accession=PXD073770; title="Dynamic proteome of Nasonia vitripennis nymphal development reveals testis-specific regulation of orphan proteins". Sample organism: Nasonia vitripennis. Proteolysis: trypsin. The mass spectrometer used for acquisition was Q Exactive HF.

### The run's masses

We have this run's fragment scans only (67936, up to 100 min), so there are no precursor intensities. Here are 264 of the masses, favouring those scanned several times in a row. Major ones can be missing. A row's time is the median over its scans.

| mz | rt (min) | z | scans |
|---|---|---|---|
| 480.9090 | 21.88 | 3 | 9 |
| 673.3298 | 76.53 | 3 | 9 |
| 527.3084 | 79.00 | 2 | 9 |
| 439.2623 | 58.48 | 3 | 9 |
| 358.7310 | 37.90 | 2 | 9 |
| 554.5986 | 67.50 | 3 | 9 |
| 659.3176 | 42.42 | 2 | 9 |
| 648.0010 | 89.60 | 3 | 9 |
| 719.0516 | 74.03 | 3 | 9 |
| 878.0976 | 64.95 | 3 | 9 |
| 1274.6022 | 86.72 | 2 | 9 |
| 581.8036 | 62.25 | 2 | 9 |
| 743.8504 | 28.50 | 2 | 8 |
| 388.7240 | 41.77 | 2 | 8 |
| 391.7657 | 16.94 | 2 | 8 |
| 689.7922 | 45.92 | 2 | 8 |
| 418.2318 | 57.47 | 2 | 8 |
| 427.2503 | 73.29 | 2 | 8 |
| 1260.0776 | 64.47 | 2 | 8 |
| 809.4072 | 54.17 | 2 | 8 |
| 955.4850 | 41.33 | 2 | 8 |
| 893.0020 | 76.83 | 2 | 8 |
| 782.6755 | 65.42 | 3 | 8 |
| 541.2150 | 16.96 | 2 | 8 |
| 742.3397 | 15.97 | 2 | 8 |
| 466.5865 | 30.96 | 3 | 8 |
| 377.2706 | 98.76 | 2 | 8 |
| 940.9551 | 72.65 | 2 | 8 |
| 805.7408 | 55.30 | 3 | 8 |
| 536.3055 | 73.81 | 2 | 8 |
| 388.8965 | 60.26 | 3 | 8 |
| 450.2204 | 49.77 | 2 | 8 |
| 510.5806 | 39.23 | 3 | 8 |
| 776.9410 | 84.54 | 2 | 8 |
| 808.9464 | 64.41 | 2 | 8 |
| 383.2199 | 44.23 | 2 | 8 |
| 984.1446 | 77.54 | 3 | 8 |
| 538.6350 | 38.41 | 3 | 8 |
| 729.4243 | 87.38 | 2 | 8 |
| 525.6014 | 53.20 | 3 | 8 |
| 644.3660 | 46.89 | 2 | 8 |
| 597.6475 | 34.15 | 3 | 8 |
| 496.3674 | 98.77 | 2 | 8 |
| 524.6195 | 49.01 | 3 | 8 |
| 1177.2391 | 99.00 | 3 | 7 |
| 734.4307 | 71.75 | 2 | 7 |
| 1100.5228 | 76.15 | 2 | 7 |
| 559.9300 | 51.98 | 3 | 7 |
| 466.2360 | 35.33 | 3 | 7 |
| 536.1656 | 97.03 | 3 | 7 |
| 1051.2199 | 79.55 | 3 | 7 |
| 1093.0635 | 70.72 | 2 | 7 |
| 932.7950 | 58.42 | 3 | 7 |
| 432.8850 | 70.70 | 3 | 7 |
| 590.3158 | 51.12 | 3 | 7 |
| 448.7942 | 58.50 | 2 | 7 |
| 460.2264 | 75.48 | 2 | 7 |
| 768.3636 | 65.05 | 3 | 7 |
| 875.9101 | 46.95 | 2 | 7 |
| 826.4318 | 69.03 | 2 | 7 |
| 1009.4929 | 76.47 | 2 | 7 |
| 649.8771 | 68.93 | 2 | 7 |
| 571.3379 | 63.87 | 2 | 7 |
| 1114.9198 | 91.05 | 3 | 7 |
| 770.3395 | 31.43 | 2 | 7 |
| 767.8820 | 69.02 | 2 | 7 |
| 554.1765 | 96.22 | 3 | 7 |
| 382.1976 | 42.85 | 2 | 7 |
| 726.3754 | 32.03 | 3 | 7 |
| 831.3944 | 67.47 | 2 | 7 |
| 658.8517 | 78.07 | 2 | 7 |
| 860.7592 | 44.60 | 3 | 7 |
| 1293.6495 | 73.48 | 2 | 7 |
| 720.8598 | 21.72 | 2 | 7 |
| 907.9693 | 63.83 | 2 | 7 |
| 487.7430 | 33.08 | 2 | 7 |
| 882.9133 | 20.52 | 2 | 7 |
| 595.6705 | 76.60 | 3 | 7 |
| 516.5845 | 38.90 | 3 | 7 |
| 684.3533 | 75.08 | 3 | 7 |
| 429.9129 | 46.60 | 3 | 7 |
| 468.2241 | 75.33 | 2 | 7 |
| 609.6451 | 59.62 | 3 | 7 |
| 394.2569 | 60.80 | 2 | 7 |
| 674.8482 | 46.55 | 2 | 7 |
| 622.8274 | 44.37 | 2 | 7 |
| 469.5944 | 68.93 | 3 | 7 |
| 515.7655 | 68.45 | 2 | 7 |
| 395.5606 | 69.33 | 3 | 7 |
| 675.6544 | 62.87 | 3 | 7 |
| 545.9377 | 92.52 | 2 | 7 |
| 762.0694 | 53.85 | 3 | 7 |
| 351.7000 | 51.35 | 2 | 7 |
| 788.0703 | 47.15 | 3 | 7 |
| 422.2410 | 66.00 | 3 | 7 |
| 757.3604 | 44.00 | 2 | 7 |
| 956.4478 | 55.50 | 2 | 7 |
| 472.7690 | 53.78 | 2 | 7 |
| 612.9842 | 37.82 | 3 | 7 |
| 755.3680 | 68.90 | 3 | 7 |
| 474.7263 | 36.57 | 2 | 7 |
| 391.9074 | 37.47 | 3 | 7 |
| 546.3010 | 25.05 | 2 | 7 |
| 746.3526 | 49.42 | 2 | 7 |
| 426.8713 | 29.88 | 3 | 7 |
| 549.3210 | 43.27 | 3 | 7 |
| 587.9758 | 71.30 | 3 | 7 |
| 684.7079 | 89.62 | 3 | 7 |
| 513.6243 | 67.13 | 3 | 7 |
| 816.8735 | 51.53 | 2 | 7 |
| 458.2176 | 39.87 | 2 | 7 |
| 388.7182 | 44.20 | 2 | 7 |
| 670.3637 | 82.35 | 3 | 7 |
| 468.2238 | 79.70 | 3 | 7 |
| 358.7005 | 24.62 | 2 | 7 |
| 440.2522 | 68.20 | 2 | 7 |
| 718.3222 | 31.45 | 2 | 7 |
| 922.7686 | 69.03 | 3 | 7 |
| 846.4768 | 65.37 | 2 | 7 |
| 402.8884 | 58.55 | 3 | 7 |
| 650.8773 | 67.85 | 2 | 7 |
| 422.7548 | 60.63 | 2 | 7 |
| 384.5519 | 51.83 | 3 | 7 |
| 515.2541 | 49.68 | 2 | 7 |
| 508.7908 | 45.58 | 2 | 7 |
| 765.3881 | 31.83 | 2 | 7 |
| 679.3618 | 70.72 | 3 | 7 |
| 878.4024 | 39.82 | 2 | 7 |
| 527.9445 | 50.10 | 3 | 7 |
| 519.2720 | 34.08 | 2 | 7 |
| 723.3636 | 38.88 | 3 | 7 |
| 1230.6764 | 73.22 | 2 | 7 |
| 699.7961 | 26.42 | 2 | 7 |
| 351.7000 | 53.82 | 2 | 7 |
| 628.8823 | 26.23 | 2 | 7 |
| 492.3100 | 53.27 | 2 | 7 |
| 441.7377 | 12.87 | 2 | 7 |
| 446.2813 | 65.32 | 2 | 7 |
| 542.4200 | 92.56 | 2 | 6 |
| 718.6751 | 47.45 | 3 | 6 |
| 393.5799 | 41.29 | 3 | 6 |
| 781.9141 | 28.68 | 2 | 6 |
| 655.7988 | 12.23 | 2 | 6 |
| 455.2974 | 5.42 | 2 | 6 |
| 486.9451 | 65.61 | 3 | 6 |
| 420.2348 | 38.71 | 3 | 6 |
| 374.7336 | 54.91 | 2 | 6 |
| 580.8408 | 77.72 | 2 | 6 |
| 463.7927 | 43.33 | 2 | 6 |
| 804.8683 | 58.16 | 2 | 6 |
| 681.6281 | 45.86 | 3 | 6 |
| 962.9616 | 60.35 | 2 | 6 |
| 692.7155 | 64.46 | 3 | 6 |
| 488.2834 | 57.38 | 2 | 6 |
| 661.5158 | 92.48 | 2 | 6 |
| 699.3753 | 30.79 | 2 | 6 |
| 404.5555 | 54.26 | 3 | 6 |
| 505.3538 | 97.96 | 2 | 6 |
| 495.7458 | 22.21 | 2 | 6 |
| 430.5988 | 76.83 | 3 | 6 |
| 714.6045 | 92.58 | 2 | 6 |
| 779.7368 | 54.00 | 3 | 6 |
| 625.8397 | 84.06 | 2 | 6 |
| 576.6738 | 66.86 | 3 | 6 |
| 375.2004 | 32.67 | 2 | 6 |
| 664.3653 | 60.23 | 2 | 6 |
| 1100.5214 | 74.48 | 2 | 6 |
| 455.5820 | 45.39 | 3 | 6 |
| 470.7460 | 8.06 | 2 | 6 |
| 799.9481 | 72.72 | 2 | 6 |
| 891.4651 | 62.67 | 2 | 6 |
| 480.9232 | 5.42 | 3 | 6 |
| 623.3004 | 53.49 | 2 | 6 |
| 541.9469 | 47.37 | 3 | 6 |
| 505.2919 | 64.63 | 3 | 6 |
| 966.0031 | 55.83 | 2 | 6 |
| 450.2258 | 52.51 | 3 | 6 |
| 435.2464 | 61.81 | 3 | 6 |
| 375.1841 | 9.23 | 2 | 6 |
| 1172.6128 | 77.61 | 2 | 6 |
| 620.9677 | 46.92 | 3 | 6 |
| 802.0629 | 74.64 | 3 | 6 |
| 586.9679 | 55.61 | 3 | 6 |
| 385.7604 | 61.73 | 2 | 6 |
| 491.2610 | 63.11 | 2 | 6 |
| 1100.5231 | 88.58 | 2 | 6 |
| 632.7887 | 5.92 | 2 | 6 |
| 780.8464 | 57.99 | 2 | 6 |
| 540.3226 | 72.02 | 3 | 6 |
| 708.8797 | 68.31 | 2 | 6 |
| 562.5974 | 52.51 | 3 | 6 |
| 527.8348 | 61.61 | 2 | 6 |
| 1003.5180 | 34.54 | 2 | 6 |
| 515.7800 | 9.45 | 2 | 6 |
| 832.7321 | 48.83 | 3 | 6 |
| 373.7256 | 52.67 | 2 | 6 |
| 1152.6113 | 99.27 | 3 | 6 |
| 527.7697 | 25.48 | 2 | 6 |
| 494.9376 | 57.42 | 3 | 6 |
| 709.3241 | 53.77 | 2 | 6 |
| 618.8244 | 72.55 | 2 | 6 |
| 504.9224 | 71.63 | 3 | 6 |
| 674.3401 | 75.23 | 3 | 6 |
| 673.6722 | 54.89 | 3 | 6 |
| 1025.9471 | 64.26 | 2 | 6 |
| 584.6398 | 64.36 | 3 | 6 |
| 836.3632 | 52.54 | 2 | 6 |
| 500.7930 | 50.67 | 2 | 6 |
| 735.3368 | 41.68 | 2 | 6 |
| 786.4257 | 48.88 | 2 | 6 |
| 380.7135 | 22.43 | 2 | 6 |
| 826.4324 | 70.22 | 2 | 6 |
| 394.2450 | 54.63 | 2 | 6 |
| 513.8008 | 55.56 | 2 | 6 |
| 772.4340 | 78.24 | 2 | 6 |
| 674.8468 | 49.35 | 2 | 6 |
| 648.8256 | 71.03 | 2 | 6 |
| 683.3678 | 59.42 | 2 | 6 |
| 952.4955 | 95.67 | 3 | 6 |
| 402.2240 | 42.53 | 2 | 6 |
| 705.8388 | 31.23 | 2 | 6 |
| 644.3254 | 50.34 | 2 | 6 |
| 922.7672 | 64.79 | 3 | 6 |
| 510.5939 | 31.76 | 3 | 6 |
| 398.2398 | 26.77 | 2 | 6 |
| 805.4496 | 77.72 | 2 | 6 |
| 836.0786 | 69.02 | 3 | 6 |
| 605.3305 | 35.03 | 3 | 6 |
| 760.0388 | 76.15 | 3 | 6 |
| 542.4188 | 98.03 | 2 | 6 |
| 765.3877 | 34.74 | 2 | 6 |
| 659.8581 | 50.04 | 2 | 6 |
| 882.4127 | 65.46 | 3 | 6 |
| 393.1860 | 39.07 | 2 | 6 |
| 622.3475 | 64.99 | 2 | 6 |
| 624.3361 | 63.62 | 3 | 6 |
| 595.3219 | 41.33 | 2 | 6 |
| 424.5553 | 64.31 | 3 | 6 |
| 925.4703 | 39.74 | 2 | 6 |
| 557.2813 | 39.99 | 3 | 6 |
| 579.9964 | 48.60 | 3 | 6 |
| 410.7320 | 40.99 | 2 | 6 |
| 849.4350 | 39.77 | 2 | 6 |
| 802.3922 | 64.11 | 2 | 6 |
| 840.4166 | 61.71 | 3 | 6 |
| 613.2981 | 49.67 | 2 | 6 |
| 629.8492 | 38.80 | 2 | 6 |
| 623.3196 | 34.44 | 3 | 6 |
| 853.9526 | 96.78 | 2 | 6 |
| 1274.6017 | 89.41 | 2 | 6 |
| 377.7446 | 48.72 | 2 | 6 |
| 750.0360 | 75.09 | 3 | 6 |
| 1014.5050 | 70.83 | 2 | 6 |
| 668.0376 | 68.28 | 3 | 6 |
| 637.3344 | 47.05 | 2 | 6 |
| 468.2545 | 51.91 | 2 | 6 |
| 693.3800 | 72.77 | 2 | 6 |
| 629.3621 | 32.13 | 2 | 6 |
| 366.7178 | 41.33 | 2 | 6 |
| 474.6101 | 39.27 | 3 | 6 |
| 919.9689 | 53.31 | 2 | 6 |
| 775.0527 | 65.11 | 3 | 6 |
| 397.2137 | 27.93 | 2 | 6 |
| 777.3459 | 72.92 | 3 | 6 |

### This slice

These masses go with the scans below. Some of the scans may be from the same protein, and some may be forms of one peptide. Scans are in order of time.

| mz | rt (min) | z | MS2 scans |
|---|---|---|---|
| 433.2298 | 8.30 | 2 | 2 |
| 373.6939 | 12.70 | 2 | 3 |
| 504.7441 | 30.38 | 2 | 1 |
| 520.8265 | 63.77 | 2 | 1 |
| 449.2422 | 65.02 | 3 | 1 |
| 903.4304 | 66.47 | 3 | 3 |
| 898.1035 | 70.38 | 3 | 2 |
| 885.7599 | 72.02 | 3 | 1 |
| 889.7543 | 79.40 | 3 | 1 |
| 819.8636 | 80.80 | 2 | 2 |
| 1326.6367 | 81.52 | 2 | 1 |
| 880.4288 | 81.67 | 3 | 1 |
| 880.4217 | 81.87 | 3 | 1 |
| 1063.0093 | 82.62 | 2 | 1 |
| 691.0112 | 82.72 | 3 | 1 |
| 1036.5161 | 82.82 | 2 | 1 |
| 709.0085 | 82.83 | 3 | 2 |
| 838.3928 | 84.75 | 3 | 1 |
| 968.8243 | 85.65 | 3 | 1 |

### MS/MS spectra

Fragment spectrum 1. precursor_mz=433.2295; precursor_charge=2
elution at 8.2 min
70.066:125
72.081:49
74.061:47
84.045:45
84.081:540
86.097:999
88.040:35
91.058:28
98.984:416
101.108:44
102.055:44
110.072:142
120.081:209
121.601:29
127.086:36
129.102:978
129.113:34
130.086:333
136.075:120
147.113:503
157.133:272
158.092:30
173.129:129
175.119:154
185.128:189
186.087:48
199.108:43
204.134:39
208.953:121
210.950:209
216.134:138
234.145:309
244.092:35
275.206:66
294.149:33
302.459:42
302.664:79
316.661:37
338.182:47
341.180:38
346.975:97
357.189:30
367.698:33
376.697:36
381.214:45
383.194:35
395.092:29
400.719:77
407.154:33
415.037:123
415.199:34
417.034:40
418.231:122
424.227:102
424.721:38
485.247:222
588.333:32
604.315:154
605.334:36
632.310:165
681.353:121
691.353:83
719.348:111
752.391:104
Assignments:
- 84.05: Imm-E-H2O
- 84.08: Imm-K-NH3
- 101.11: Imm-K
- 102.06: Imm-E
- 120.08: Imm-F
- 129.10: y(1)-H2O
- 129.11: Imm-R
- 130.09: y(1)-NH3
- 147.11: y(1)
- 216.13: y(2)-H2O
- 234.15: y(2)
- 316.66: b(5)^2
- 357.19: b(3)
- 381.21: y(3)
- 424.23: precursor-H2O^2
- 424.72: precursor-NH3^2
- 485.25: b(4)
- 632.31: b(5)
- 691.35: a(6)
- 719.35: b(6)
Candidate: AREQFSK
Confidence: favoured

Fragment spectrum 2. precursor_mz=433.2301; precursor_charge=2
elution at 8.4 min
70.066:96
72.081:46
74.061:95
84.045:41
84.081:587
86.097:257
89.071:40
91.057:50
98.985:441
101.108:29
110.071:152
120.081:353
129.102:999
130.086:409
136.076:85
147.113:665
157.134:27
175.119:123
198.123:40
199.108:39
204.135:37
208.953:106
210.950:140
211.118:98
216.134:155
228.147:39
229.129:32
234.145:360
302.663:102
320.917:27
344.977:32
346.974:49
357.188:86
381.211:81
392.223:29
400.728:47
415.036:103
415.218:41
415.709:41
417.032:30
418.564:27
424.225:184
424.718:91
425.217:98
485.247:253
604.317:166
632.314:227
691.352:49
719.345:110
Assignments:
- 84.05: Imm-E-H2O
- 84.08: Imm-K-NH3
- 101.11: Imm-K
- 120.08: Imm-F
- 129.10: y(1)-H2O
- 130.09: y(1)-NH3
- 147.11: y(1)
- 211.12: b(2)-NH3
- 216.13: y(2)-H2O
- 228.15: b(2)
- 234.15: y(2)
- 357.19: b(3)
- 381.21: y(3)
- 424.23: precursor-H2O^2
- 424.72: precursor-NH3^2
- 425.22: precursor-NH3^2 13C
- 485.25: b(4)
- 604.32: a(5)
- 632.31: b(5)
- 691.35: a(6)
- 719.35: b(6)
Candidate: AREQFSK
Confidence: secure

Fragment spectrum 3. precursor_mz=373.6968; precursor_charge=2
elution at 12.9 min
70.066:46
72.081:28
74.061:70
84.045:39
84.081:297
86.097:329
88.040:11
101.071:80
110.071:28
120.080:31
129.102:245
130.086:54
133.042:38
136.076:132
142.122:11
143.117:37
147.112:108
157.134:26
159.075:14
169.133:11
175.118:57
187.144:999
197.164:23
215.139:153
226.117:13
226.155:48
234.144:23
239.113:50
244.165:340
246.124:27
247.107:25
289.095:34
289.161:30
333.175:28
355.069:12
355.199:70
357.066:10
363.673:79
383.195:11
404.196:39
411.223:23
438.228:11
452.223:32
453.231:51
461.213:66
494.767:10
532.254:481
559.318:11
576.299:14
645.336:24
Assignments:
- 70.07: Imm-P
- 74.06: a(1)
- 84.08: Imm-K-NH3
- 86.10: Imm-L/I
- 129.10: y(1)-H2O
- 130.09: y(1)-NH3
- 133.04: Imm-C(cam)
- 147.11: y(1)
- 187.14: a(2)
- 215.14: b(2)
- 226.16: y(2)-H2O
- 244.17: y(2)
- 289.10: int(AGC(cam))
- 404.20: y(3)
- 461.21: y(4)
- 532.25: y(5)
- 645.34: y(6)
Candidate: TLAGC(cam)PK
Confidence: secure

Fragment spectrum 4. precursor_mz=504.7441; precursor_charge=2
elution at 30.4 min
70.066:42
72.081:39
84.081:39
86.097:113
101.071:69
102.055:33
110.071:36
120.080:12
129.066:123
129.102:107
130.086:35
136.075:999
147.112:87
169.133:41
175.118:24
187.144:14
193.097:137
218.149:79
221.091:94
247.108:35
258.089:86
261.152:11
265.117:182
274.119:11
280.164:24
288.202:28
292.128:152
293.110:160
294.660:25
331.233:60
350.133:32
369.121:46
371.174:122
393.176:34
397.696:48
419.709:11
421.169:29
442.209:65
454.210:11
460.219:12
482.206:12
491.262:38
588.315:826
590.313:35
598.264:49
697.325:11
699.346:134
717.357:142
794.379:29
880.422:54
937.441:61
Assignments:
- 70.07: Imm-P
- 84.08: Imm-K-NH3
- 86.10: Imm-L/I
- 101.07: a(2)
- 102.06: Imm-E
- 129.07: b(2)
- 129.10: y(1)-H2O
- 130.09: y(1)-NH3
- 136.08: Imm-Y
- 147.11: y(1)
- 193.10: int(GY-CO)
- 218.15: y(2)
- 221.09: int(GY)
- 258.09: int(PC(cam))
- 265.12: int(YE-CO)
- 274.12: b(3)-H2O
- 292.13: b(3)
- 293.11: int(YE)
- 294.66: y(5)^2
- 331.23: y(3)
- 350.13: int(GYE)
- 371.17: int(PC(cam)I)
- 393.18: a(4)
- 421.17: b(4)
- 442.21: int(PC(cam)IA)
- 460.22: y(8)-H2O^2
- 491.26: y(4)
- 588.32: y(5)
- 699.35: y(6)-H2O
- 717.36: y(6)
- 880.42: y(7)
- 937.44: y(8)
Candidate: AGYEPC(cam)IAK
Confidence: secure

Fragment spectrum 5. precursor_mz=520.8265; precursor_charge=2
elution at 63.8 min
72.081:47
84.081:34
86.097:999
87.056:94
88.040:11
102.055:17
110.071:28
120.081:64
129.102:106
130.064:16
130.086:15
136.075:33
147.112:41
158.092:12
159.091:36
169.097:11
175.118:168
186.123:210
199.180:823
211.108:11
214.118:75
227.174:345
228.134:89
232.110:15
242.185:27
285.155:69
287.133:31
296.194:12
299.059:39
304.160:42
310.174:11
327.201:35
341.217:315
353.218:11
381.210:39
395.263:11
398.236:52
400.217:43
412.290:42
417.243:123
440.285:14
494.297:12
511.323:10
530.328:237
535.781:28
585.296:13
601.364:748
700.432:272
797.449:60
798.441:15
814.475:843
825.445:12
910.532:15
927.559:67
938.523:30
Assignments:
- 72.08: Imm-V
- 86.10: Imm-L/I
- 87.06: Imm-N
- 102.06: Imm-E
- 158.09: y(1)-NH3
- 175.12: y(1)
- 186.12: int(NV-CO)
- 199.18: a(2)
- 214.12: int(NV)
- 227.17: b(2)
- 228.13: int(LN)
- 285.16: int(NVA)
- 287.13: y(2)-NH3
- 304.16: y(2)
- 327.20: int(LNV)
- 341.22: b(3)
- 398.24: int(LNVA)
- 400.22: y(3)-NH3
- 412.29: a(4)
- 417.24: y(3)
- 440.29: b(4)
- 494.30: b(5)-NH3
- 511.32: b(5)
- 530.33: y(4)
- 601.36: y(5)
- 700.43: y(6)
- 797.45: y(7)-NH3
- 814.48: y(7)
- 910.53: y(8)-NH3
- 927.56: y(8)
Candidate: LLNVAIIER
Confidence: secure

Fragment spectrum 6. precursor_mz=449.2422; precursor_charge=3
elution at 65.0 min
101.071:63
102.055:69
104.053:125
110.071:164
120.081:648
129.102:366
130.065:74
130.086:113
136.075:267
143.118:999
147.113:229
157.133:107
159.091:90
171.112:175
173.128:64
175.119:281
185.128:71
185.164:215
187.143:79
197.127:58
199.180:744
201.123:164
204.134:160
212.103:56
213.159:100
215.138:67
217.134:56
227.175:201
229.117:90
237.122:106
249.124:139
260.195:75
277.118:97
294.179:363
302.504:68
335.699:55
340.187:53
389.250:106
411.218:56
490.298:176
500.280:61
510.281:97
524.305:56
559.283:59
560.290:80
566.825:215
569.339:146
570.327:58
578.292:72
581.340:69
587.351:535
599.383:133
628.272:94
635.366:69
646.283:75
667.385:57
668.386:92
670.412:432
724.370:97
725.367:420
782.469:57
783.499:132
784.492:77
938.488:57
Assignments:
- 102.06: Imm-E
- 120.08: Imm-F
- 175.12: y(1)
- 294.18: y(5)^2
- 389.25: y(3)
- 490.30: y(4)
- 569.34: y(5)-H2O
- 570.33: y(5)-NH3
- 587.35: y(5)
- 628.27: b(6)-H2O
- 646.28: b(6)
Candidate: GPNFETIPTLTR
Confidence: probable

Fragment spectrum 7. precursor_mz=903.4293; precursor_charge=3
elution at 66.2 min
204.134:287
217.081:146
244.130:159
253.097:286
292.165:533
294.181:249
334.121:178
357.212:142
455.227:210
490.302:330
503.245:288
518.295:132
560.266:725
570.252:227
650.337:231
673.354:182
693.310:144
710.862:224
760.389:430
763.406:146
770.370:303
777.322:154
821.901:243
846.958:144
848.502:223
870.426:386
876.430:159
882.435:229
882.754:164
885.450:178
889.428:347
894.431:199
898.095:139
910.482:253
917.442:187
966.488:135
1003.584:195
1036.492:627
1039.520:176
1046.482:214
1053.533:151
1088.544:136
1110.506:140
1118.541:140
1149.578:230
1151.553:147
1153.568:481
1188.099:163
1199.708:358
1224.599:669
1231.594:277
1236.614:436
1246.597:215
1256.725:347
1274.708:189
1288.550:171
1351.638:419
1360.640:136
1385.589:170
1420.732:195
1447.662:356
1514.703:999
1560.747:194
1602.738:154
Assignments:
- 294.18: y(2)
- 334.12: b(2)
- 490.30: y(4)
- 650.34: y(5)
- 693.31: b(12)^2
- 710.86: y(12)^2
- 763.41: y(6)
- 777.32: b(6)
- 910.48: y(7)
- 966.49: y(17)^2
- 1039.52: y(8)
- 1153.57: y(9)
- 1188.10: y(21)^2
- 1224.60: y(10)
- 1288.55: b(11)
- 1385.59: b(12)
- 1420.73: y(12)
Candidate: WM(ox)ADKEPDKGNPVANEFIC(cam)PVFK
Confidence: secure

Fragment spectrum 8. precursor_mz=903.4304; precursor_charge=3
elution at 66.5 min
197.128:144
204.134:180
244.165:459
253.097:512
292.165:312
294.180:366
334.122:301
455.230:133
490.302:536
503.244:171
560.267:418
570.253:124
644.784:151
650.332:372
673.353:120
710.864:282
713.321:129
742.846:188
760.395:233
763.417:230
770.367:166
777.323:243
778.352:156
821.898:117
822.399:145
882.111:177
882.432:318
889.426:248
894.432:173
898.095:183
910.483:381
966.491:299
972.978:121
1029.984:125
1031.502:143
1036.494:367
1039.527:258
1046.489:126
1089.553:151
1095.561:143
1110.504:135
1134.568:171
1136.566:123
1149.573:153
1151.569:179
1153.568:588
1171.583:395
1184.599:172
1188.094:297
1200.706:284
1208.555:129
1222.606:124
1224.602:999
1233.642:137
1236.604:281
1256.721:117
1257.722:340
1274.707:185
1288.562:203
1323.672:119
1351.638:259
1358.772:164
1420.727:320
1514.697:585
Same precursor as scan 7 and at about the same time. The peaks in common include that scan's y(7), y(8), y(9), y(10), y(12), y(12)^2, y(17)^2 and y(21)^2.
Assignments:
- 197.13: y(3)^2
- 294.18: y(2)
- 334.12: b(2)
- 490.30: y(4)
- 644.78: b(11)^2
- 650.33: y(5)
- 710.86: y(12)^2
- 713.32: b(6)-CH4SO
- 742.85: b(13)^2
- 763.42: y(6)
- 777.32: b(6)
- 910.48: y(7)
- 966.49: y(17)^2
- 1029.98: b(18)^2
- 1039.53: y(8)
- 1153.57: y(9)
- 1188.09: y(21)^2
- 1224.60: y(10)
- 1288.56: b(11)
- 1323.67: y(11)
- 1420.73: y(12)
Candidate: WM(ox)ADKEPDKGNPVANEFIC(cam)PVFK
Confidence: secure

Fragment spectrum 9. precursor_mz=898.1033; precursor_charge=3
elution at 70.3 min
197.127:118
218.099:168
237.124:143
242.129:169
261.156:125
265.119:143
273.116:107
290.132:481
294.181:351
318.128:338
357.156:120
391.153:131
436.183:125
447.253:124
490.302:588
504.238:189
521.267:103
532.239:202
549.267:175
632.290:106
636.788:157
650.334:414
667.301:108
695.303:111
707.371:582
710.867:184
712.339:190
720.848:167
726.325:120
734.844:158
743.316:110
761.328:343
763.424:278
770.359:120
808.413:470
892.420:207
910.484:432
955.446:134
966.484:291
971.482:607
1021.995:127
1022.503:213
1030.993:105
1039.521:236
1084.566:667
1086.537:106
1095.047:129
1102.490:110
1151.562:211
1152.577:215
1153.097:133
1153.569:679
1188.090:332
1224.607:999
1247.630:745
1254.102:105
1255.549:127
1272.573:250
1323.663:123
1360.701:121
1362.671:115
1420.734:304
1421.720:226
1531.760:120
Relative to scan 7, the neutral mass is about 15.98 Da lighter. Shared peaks include that scan's y(7), y(8), y(9), y(10), y(12), y(12)^2, y(17)^2 and y(21)^2. Shifted by that mass: that scan's b(6) to 761.33, b(11) to 1272.57.
Assignments:
- 197.13: y(3)^2
- 290.13: a(2)
- 294.18: y(2)
- 318.13: b(2)
- 357.16: int(C(cam)PV)
- 490.30: y(4)
- 632.29: b(5)
- 636.79: b(11)^2
- 650.33: y(5)
- 710.87: y(12)^2
- 726.33: b(13)-NH3^2
- 734.84: b(13)^2
- 743.32: b(6)-H2O
- 761.33: b(6)
- 763.42: y(6)
- 770.36: b(14)^2
- 892.42: precursor-NH3^3
- 910.48: y(7)
- 966.48: y(17)^2
- 1022.00: b(18)^2
- 1022.50: y(8)-NH3
- 1030.99: y(18)^2
- 1039.52: y(8)
- 1086.54: y(19)-NH3^2
- 1095.05: y(19)^2
- 1152.58: y(20)^2
- 1153.57: y(9)
- 1188.09: y(21)^2
- 1224.61: y(10)
- 1255.55: b(11)-NH3
- 1272.57: b(11)
- 1323.66: y(11)
- 1420.73: y(12)
Candidate: WMADKEPDKGNPVANEFIC(cam)PVFK
Confidence: secure
Likely co-fragmented peptide: YTGNLYLYTPYSVNK (2+, m/z 898.45): y(2) 261.16, b(2) 265.12, b(4) 436.18, y(4) 447.25, b(5) 549.27, y(6) 707.37, y(7) 808.41, y(8) 971.48, y(9) 1084.57, y(10) 1247.63

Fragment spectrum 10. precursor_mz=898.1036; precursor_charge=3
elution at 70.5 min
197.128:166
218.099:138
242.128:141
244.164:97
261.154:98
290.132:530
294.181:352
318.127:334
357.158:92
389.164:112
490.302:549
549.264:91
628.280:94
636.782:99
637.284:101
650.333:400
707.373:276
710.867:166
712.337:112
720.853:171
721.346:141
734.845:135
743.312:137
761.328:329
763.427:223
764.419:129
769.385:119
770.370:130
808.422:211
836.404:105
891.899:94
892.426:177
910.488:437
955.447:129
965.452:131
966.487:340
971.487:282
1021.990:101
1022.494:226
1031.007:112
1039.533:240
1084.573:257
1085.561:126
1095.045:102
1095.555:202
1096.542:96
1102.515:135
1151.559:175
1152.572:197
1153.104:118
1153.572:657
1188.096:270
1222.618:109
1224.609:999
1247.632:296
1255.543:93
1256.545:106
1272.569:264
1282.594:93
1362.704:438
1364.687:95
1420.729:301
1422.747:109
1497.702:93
The same precursor as scan 9 and at about the same time. The peaks in common include that scan's y(10), y(12), y(12)^2, y(17)^2, y(18)^2, y(19)^2, y(20)^2 and y(21)^2.
Assignments:
- 197.13: y(3)^2
- 290.13: a(2)
- 294.18: y(2)
- 318.13: b(2)
- 357.16: int(C(cam)PV)
- 389.16: b(3)
- 490.30: y(4)
- 628.28: b(11)-NH3^2
- 636.78: b(11)^2
- 637.28: b(11)^2 13C
- 650.33: y(5)
- 710.87: y(12)^2
- 734.85: b(13)^2
- 743.31: b(6)-H2O
- 761.33: b(6)
- 770.37: b(14)^2
- 892.43: precursor-NH3^3
- 910.49: y(7)
- 965.45: b(17)^2
- 966.49: y(17)^2
- 1021.99: b(18)^2
- 1022.49: y(8)-NH3
- 1031.01: y(18)^2
- 1039.53: y(8)
- 1095.05: y(19)^2
- 1095.56: y(19)^2 13C
- 1152.57: y(20)^2
- 1153.57: y(9)
- 1188.10: y(21)^2
- 1224.61: y(10)
- 1255.54: b(11)-NH3
- 1256.55: b(11)-NH3 13C
- 1272.57: b(11)
- 1420.73: y(12)
Candidate: WMADKEPDKGNPVANEFIC(cam)PVFK
Confidence: secure
Likely co-fragmented peptide: YTGNLYLYTPYSVNK (2+, m/z 898.45): y(2) 261.15, b(5) 549.26, y(6) 707.37, y(7) 808.42, y(8) 971.49, y(9) 1084.57, y(10) 1247.63

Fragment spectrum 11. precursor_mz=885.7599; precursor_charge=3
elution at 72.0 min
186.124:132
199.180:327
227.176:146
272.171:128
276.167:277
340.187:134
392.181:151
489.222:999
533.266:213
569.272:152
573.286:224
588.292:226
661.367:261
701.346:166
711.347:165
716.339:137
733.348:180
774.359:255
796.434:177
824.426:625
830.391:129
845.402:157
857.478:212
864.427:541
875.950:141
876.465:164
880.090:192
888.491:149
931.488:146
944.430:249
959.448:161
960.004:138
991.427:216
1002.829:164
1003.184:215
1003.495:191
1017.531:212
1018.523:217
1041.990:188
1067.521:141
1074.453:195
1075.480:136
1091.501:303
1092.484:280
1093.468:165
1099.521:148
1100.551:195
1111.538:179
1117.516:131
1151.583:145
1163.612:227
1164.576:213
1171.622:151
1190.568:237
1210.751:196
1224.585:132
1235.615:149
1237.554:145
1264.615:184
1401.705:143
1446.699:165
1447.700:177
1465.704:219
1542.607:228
Assignments:
- 276.17: y(2)
- 533.27: y(4)
- 573.29: b(5)
- 661.37: y(5)
- 701.35: b(7)
- 733.35: y(12)^2
- 774.36: y(13)-NH3^2
- 830.39: b(8)
- 864.43: precursor-CH4SO^3
- 880.09: precursor-NH3^3
- 888.49: y(7)
- 944.43: b(9)
- 1017.53: y(8)
- 1041.99: y(18)^2
- 1091.50: b(10)
- 1099.52: y(19)^2
- 1117.52: b(20)-NH3^2
- 1164.58: y(9)
- 1190.57: b(11)
- 1235.62: y(10)
- 1401.71: y(12)-CH4SO
- 1447.70: y(12)-H2O
- 1465.70: y(12)
Candidate: KSELDGAENFVTEAM(ox)ENIKQETR
Confidence: secure

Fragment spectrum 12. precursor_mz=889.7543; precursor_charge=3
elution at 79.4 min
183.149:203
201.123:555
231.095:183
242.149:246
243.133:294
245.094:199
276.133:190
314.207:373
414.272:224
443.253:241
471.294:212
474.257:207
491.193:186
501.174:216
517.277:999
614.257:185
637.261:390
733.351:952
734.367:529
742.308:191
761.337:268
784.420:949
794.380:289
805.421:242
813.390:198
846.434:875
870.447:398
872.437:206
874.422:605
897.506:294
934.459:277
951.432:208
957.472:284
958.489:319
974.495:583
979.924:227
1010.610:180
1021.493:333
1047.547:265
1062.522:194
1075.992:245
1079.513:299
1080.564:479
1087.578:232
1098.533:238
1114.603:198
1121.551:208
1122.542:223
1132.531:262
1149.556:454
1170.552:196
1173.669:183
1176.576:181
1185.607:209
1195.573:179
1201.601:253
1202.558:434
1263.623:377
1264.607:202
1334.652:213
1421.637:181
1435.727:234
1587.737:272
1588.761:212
Assignments:
- 201.12: b(2)
- 314.21: b(3)
- 443.25: b(4)
- 501.17: int(PC(cam)EN)
- 517.28: y(4)
- 614.26: int(PC(cam)ENL)
- 637.26: int(PM(ox)YTQ)
- 733.35: y(6)
- 794.38: y(13)^2
- 846.43: y(7)
- 957.47: y(8)-NH3
- 974.50: y(8)
- 1079.51: b(9)
- 1087.58: y(9)
- 1176.58: b(10)
- 1201.60: y(10)
- 1587.74: y(13)
Candidate: SLLEPM(ox)YTQPC(cam)ENLQISEPSWK isolated at M+1
Confidence: secure

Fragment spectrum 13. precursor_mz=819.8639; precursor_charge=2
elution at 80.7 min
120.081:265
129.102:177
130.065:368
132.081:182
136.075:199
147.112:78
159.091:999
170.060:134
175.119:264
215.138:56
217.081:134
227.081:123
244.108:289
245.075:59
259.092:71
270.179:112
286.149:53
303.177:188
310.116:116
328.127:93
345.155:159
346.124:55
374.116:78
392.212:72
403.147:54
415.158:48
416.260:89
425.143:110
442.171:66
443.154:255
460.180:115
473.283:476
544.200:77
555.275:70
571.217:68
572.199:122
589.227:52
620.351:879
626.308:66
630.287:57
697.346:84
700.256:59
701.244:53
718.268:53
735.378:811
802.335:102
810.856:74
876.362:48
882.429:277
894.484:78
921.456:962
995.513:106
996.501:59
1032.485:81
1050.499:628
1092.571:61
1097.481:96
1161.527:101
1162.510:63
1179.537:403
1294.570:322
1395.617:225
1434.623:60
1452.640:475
Assignments:
- 120.08: Imm-F
- 159.09: Imm-W
- 175.12: y(1)
- 217.08: int(TD)
- 244.11: b(2)
- 245.08: int(DE)
- 259.09: int(EE)
- 286.15: y(2)-NH3
- 303.18: y(2)
- 345.16: b(3)
- 346.12: int(TDE)
- 374.12: int(DEE)
- 403.15: int(GTDE)
- 416.26: y(3)
- 442.17: b(4)-H2O
- 460.18: b(4)
- 473.28: y(4)
- 571.22: b(5)-H2O
- 589.23: b(5)
- 620.35: y(5)
- 700.26: b(6)-H2O
- 718.27: b(6)
- 735.38: y(6)
- 810.86: precursor-H2O^2
- 921.46: y(7)
- 1032.49: y(8)-H2O
- 1050.50: y(8)
- 1161.53: y(9)-H2O
- 1162.51: y(9)-NH3
- 1179.54: y(9)
- 1294.57: y(10)
- 1395.62: y(11)
- 1434.62: y(12)-H2O
- 1452.64: y(12)
Candidate: WGTDEEWDFGLQR
Confidence: secure

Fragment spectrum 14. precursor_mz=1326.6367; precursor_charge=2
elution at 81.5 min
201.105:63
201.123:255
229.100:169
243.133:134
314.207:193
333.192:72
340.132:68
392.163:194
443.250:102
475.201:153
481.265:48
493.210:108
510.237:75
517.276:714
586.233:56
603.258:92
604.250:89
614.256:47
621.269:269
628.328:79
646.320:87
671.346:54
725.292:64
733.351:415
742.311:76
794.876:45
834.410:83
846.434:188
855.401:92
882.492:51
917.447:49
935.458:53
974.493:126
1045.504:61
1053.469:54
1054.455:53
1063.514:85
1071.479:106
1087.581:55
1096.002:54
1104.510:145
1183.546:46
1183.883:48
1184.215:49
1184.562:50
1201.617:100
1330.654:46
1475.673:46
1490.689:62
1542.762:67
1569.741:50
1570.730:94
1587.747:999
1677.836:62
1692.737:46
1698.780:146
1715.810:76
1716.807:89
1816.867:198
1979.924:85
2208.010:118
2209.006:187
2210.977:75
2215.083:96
Assignments:
- 201.11: int(PM-CO)
- 201.12: b(2)
- 229.10: int(PM)
- 243.13: int(LE)
- 314.21: b(3)
- 333.19: y(2)
- 392.16: int(PMY)
- 443.25: b(4)
- 493.21: int(PMYT)
- 517.28: y(4)
- 614.26: int(PC(cam)ENL)
- 621.27: int(PMYTQ)
- 646.32: y(5)
- 671.35: b(6)
- 733.35: y(6)
- 834.41: b(7)
- 846.43: y(7)
- 917.45: b(8)-H2O
- 935.46: b(8)
- 974.49: y(8)
- 1045.50: b(9)-H2O
- 1063.51: b(9)
- 1087.58: y(9)
- 1096.00: y(18)-NH3^2
- 1104.51: y(18)^2
- 1201.62: y(10)
- 1330.65: y(11)
- 1490.69: y(12)
- 1569.74: y(13)-H2O
- 1570.73: y(13)-NH3
- 1587.75: y(13)
- 1698.78: y(14)-NH3
- 1715.81: y(14)
- 1716.81: y(14) 13C
- 1816.87: y(15)
- 1979.92: y(16)
- 2208.01: y(18)
- 2209.01: y(18) 13C
Candidate: SLLEPMYTQPC(cam)ENLQISEPSWK isolated at M+2
Confidence: secure

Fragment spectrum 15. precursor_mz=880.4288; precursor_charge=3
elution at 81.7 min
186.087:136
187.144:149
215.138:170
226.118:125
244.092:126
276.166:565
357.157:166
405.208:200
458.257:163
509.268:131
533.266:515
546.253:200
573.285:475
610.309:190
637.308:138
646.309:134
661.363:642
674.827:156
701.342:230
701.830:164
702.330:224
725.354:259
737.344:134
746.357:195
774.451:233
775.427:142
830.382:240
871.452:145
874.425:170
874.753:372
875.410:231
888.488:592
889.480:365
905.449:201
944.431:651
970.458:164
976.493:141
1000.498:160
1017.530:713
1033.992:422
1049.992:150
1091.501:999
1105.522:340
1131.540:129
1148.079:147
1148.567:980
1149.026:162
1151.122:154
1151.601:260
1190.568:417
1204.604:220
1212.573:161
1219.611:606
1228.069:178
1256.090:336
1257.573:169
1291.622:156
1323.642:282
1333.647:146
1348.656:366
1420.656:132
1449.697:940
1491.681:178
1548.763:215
Against scan 11, the neutral mass is about 15.99 Da lighter. Shared peaks include scan 11's b(9), b(10), b(11), y(2), y(4), y(5), y(7) and y(8). Shifted by that mass, divided by the ion's charge: that scan's y(9) to 1148.57, y(10) to 1219.61, y(12) to 1449.70, y(12)^2 to 725.35, y(18)^2 to 1033.99.
Assignments:
- 244.09: int(EN)
- 276.17: y(2)
- 405.21: y(3)
- 458.26: b(4)
- 509.27: y(8)^2
- 533.27: y(4)
- 546.25: b(10)^2
- 573.29: b(5)
- 610.31: y(10)^2
- 637.31: b(12)-H2O^2
- 646.31: b(12)^2
- 661.36: y(5)
- 674.83: y(11)^2
- 701.34: b(7)
- 701.83: b(13)-H2O^2
- 702.33: b(13)-NH3^2
- 725.35: y(12)^2
- 737.34: b(14)-H2O^2
- 746.36: b(14)^2
- 774.45: y(6)
- 830.38: b(8)
- 871.45: y(7)-NH3
- 874.43: precursor-H2O^3
- 874.75: precursor-NH3^3
- 888.49: y(7)
- 905.45: y(15)^2
- 944.43: b(9)
- 1000.50: y(8)-NH3
- 1017.53: y(8)
- 1033.99: y(18)^2
- 1091.50: b(10)
- 1131.54: y(9)-NH3
- 1148.57: y(9)
- 1190.57: b(11)
- 1212.57: y(21)^2
- 1219.61: y(10)
- 1256.09: y(22)^2
- 1291.62: b(12)
- 1348.66: y(11)
- 1420.66: b(13)
- 1449.70: y(12)
- 1491.68: b(14)
- 1548.76: y(13)
Candidate: KSELDGAENFVTEAMENIKQETR
Confidence: secure

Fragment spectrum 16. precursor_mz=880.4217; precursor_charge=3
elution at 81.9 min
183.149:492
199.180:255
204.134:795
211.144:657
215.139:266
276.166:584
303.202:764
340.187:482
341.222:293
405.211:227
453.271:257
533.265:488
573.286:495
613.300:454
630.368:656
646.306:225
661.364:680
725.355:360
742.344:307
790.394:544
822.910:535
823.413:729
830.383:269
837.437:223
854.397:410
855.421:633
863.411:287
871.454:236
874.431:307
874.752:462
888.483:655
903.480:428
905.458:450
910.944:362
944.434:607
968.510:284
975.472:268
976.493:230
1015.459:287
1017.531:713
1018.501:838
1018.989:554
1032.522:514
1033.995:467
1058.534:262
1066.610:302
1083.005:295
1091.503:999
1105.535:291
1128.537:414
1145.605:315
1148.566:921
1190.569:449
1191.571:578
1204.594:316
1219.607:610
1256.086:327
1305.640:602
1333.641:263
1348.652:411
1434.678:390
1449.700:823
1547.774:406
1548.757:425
The same precursor as scan 15 and at about the same time. Shared peaks include scan 15's y(10), y(11), y(12), y(12)^2, y(13), y(15)^2, y(18)^2 and y(22)^2.
Assignments:
- 276.17: y(2)
- 405.21: y(3)
- 533.27: y(4)
- 573.29: b(5)
- 646.31: b(12)^2
- 661.36: y(5)
- 725.36: y(12)^2
- 830.38: b(8)
- 871.45: y(7)-NH3
- 874.43: precursor-H2O^3
- 874.75: precursor-NH3^3
- 888.48: y(7)
- 905.46: y(15)^2
- 944.43: b(9)
- 1017.53: y(8)
- 1034.00: y(18)^2
- 1083.01: y(19)-NH3^2
- 1091.50: b(10)
- 1148.57: y(9)
- 1190.57: b(11)
- 1191.57: b(11) 13C
- 1219.61: y(10)
- 1256.09: y(22)^2
- 1348.65: y(11)
- 1449.70: y(12)
- 1548.76: y(13)
Candidate: KSELDGAENFVTEAMENIKQETR
Confidence: secure

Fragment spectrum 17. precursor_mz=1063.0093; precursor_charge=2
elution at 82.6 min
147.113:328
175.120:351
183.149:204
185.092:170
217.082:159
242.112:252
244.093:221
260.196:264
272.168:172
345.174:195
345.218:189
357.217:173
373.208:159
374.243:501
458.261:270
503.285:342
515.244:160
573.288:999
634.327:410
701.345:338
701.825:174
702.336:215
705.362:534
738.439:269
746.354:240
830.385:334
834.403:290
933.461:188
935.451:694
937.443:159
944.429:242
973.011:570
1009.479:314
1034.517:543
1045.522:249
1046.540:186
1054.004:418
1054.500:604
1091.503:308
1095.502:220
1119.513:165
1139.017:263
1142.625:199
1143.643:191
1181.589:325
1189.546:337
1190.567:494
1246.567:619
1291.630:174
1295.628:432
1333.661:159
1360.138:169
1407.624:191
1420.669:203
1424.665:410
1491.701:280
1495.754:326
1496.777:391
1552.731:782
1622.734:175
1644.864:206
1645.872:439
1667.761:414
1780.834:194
Against scan 16, this peptide measures about 514.24 Da lighter. Shared peaks include scan 16's b(5), b(8), b(9), b(10) and b(11). Moved by the same mass: scan 16's y(7) to 374.24 (y(3) here), y(8) to 503.29 (y(4) here), y(9) to 634.33 (y(5) here), y(10) to 705.36 (y(6) here), y(11) to 834.40 (y(7) here).
Assignments:
- 147.11: y(1)
- 217.08: int(SE)
- 244.09: int(EN)
- 260.20: y(2)
- 345.17: b(3)
- 357.22: y(3)-NH3
- 374.24: y(3)
- 458.26: b(4)
- 503.29: y(4)
- 573.29: b(5)
- 634.33: y(5)
- 701.35: b(7)
- 701.83: b(13)-H2O^2
- 705.36: y(6)
- 746.35: b(14)^2
- 830.39: b(8)
- 834.40: y(7)
- 935.45: y(8)
- 944.43: b(9)
- 1034.52: y(9)
- 1054.00: precursor-H2O^2
- 1054.50: precursor-NH3^2
- 1091.50: b(10)
- 1181.59: y(10)
- 1190.57: b(11)
- 1291.63: b(12)
- 1295.63: y(11)
- 1407.62: y(12)-NH3
- 1420.67: b(13)
- 1424.67: y(12)
- 1491.70: b(14)
- 1552.73: y(14)
- 1622.73: b(15)
- 1667.76: y(15)
- 1780.83: y(16)
Candidate: KSELDGAENFVTEAMENIK
Confidence: secure

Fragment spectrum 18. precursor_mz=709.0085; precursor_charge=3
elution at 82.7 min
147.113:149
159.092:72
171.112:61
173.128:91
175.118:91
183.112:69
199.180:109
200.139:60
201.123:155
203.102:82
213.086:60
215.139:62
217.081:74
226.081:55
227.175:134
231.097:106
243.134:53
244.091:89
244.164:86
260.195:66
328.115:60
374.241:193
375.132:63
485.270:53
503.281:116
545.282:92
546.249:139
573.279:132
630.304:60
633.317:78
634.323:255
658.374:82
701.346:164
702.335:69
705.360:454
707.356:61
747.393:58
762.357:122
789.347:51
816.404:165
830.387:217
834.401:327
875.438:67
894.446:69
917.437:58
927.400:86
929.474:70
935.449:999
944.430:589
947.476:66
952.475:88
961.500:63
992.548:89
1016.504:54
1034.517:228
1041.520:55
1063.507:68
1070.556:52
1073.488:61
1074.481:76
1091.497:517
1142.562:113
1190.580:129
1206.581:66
Same neutral mass as scan 17, in a different charge state and at about the same time. Shared peaks include scan 17's y(2), y(3), y(4), y(5), y(6), y(7), y(8) and y(9).
Assignments:
- 147.11: y(1)
- 173.13: int(VT-CO)
- 183.11: int(VT-H2O)
- 201.12: int(VT)
- 203.10: int(TE-CO)
- 213.09: int(TE-H2O)
- 215.14: int(EL-CO)
- 217.08: int(SE)
- 226.08: int(EN-H2O)
- 231.10: int(TE)
- 243.13: int(EL)
- 244.09: int(EN)
- 260.20: y(2)
- 374.24: y(3)
- 375.13: int(MEN)
- 485.27: y(4)-H2O
- 503.28: y(4)
- 546.25: b(10)^2
- 630.30: b(6)
- 634.32: y(5)
- 701.35: b(7)
- 705.36: y(6)
- 830.39: b(8)
- 834.40: y(7)
- 917.44: y(8)-H2O
- 927.40: b(9)-NH3
- 935.45: y(8)
- 944.43: b(9)
- 1016.50: y(9)-H2O
- 1034.52: y(9)
- 1063.51: a(10)
- 1073.49: b(10)-H2O
- 1074.48: b(10)-NH3
- 1091.50: b(10)
Candidate: KSELDGAENFVTEAMENIK
Confidence: secure

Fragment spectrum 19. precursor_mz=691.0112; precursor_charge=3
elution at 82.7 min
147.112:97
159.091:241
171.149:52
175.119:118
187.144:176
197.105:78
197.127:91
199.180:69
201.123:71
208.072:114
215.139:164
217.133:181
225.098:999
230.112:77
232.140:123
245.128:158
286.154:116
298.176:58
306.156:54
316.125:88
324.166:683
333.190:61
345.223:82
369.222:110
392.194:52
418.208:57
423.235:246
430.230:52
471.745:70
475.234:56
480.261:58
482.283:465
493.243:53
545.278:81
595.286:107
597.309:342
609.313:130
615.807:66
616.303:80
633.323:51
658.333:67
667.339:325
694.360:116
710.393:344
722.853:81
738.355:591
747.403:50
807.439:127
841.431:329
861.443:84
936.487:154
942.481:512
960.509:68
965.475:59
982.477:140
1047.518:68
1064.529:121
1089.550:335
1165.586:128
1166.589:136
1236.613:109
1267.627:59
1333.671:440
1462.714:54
Assignments:
- 159.09: Imm-W
- 175.12: y(1)
- 197.11: a(2)
- 217.13: int(PF-CO)
- 225.10: b(2)
- 232.14: y(2)
- 245.13: int(PF)
- 286.15: int(VW)
- 306.16: b(3)-H2O
- 324.17: b(3)
- 345.22: y(3)
- 392.19: int(PFF)
- 418.21: b(7)^2
- 423.24: b(4)
- 471.75: y(8)^2
- 482.28: y(4)
- 493.24: int(PFFT)
- 545.28: y(9)^2
- 597.31: y(5)
- 609.31: b(5)
- 658.33: y(11)-H2O^2
- 667.34: y(11)^2
- 710.39: y(6)
- 722.85: y(12)-H2O^2
- 738.36: b(6)
- 841.43: y(7)
- 942.48: y(8)
- 982.48: b(8)
- 1089.55: y(9)
- 1236.61: y(10)
- 1333.67: y(11)
- 1462.71: y(12)
Candidate: SHVVWEPFFTMIDHIGR
Confidence: secure
Likely co-fragmented peptide: ITTQELVDFWK (2+, m/z 690.36): y(1) 147.11, b(2) 215.14, y(2) 333.19, y(3) 480.26, y(4) 595.29, y(5) 694.36, y(6) 807.44, y(7) 936.49, y(9) 1165.59

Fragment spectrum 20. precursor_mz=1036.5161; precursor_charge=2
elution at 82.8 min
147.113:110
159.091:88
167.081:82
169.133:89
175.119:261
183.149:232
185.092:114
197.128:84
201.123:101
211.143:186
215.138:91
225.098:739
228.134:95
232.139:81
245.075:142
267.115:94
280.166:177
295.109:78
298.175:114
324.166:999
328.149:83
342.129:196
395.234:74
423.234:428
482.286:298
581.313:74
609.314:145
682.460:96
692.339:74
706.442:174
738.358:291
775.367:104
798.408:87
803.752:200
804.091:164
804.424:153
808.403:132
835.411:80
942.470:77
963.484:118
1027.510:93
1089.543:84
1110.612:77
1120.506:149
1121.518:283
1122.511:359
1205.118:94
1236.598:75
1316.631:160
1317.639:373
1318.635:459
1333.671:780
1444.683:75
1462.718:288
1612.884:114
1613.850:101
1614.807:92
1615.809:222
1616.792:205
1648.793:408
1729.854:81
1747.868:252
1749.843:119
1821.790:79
Assignments:
- 159.09: Imm-W
- 175.12: y(1)
- 225.10: b(2)
- 232.14: y(2)
- 324.17: b(3)
- 423.23: b(4)
- 482.29: y(4)
- 609.31: b(5)
- 738.36: b(6)
- 835.41: b(7)
- 942.47: y(8)
- 1027.51: precursor-NH3^2
- 1089.54: y(9)
- 1316.63: y(11)-NH3
- 1317.64: y(11)-NH3 13C
- 1318.64: y(11)-NH3 13C2
- 1333.67: y(11)
- 1462.72: y(12)
- 1648.79: y(13)
- 1729.85: y(14)-H2O
- 1747.87: y(14)
Candidate: SHVVWEPFFTMIDHIGR isolated at M+1
Confidence: secure

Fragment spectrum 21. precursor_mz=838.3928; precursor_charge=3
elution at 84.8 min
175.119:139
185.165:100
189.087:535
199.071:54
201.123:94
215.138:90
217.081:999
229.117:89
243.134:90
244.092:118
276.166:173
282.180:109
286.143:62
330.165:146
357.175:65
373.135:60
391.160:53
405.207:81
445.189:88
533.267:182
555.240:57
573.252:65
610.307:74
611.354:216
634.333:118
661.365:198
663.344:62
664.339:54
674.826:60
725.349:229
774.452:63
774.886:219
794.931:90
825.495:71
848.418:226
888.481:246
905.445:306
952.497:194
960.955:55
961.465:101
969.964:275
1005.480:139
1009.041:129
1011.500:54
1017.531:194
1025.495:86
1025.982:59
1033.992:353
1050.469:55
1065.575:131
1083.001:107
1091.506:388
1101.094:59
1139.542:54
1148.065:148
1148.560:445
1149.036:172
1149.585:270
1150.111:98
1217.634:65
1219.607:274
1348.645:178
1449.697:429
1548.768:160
Assignments:
- 175.12: y(1)
- 189.09: a(2)
- 199.07: b(2)-H2O
- 201.12: int(VT)
- 215.14: int(EL-CO)
- 217.08: b(2)
- 229.12: int(LD)
- 243.13: int(EL)
- 244.09: int(EN)
- 276.17: y(2)
- 330.17: b(3)
- 357.18: int(ENI)
- 373.14: int(DGAE)
- 391.16: int(ENF)
- 405.21: y(3)
- 445.19: b(4)
- 533.27: y(4)
- 555.24: b(6)-H2O
- 573.25: b(6)
- 610.31: y(10)^2
- 661.37: y(5)
- 674.83: y(11)^2
- 725.35: y(12)^2
- 774.45: y(6)
- 774.89: y(13)^2
- 848.42: y(14)^2
- 888.48: y(7)
- 905.45: y(15)^2
- 960.96: y(16)-H2O^2
- 961.47: y(16)-H2O^2 13C
- 969.96: y(16)^2
- 1005.48: y(17)^2
- 1017.53: y(8)
- 1033.99: y(18)^2
- 1083.00: y(19)-NH3^2
- 1091.51: y(19)^2
- 1139.54: y(20)-NH3^2
- 1148.56: y(9)
- 1219.61: y(10)
- 1348.65: y(11)
- 1449.70: y(12)
- 1548.77: y(13)
Candidate: SELDGAENFVTEAMENIKQETR isolated at M+2
Confidence: secure

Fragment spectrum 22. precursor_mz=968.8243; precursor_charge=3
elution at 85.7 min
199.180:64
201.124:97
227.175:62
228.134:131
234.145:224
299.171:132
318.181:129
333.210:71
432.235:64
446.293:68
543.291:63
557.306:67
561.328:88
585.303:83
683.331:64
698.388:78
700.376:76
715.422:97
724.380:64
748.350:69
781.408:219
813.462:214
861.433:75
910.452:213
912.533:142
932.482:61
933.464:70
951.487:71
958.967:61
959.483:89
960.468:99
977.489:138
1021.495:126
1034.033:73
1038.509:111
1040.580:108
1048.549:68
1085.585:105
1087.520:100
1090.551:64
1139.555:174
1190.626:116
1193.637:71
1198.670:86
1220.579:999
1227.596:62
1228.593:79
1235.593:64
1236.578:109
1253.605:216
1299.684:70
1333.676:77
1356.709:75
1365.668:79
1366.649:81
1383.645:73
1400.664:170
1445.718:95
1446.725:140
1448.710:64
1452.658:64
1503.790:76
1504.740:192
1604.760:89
Assignments:
- 228.13: int(NL)
- 234.15: y(2)
- 333.21: y(3)
- 446.29: y(4)
- 561.33: y(5)
- 700.38: b(6)
- 724.38: y(6)
- 781.41: y(7)
- 813.46: b(7)
- 910.45: y(8)
- 912.53: b(8)
- 933.46: b(17)^2
- 1021.50: y(9)-NH3
- 1038.51: y(9)
- 1040.58: b(9)
- 1090.55: b(20)^2
- 1139.56: y(10)
- 1198.67: b(11)
- 1220.58: b(22)-H2O^2
- 1235.59: y(11)-H2O
- 1236.58: y(11)-NH3
- 1253.61: y(11)
- 1299.68: b(12)
- 1356.71: b(13)
- 1383.65: y(12)-NH3
- 1400.66: y(12)
- 1503.79: b(14)
- 1604.76: y(14)
Candidate: KNLWTGIVQSATGFFNTQEGYDLVSK isolated at M+1
Confidence: secure

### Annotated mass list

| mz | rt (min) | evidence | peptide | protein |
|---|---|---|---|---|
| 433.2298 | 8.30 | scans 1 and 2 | AREQFSK | Aminopeptidase (A0A7M7GI85) |
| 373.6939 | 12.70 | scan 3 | TLAGC(cam)PK | Aminopeptidase (A0A7M7GI85) |
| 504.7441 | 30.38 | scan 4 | AGYEPC(cam)IAK | Aminopeptidase (A0A7M7GI85) |
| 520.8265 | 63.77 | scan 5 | LLNVAIIER | Aminopeptidase (A0A7M7GI85) |
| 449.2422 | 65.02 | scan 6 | GPNFETIPTLTR | Aminopeptidase (A0A7M7GI85) |
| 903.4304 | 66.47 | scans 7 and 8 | WM(ox)ADKEPDKGNPVANEFIC(cam)PVFK | Aminopeptidase (A0A7M7GI85) |
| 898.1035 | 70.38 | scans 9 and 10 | WMADKEPDKGNPVANEFIC(cam)PVFK | Aminopeptidase (A0A7M7GI85) |
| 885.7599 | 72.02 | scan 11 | KSELDGAENFVTEAM(ox)ENIKQETR | Aminopeptidase (A0A7M7GI85) |
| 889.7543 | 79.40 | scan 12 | SLLEPM(ox)YTQPC(cam)ENLQISEPSWK isolated at M+1 | Aminopeptidase (A0A7M7GI85) |
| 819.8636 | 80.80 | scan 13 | WGTDEEWDFGLQR | Aminopeptidase (A0A7M7GI85) |
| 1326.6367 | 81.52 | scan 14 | SLLEPMYTQPC(cam)ENLQISEPSWK isolated at M+2 | Aminopeptidase (A0A7M7GI85) |
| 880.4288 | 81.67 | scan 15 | KSELDGAENFVTEAMENIKQETR | Aminopeptidase (A0A7M7GI85) |
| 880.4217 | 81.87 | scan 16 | KSELDGAENFVTEAMENIKQETR | Aminopeptidase (A0A7M7GI85) |
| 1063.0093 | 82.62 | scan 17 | KSELDGAENFVTEAMENIK | Aminopeptidase (A0A7M7GI85) |
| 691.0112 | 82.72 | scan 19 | SHVVWEPFFTMIDHIGR | Aminopeptidase (A0A7M7GI85) |
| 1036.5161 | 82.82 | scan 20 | SHVVWEPFFTMIDHIGR isolated at M+1 | Aminopeptidase (A0A7M7GI85) |
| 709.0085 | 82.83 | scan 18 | KSELDGAENFVTEAMENIK | Aminopeptidase (A0A7M7GI85) |
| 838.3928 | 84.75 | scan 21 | SELDGAENFVTEAMENIKQETR isolated at M+2 | Aminopeptidase (A0A7M7GI85) |
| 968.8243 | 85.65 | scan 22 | KNLWTGIVQSATGFFNTQEGYDLVSK isolated at M+1 | Aminopeptidase (A0A7M7GI85) |

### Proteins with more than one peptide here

- Scans 2, 3, 4, 5, 6, 7, 8, 9, 10, 11, 12, 13, 14, 15, 16, 17, 18, 19, 20, 21 and 22: 13 peptides of Aminopeptidase (A0A7M7GI85). These scans cover residues 644-655, 688-704, 721-742, 756-807, 829-835, 843-851, 896-921 and 927-949 of its 994 residues. Scan 1 may belong here too.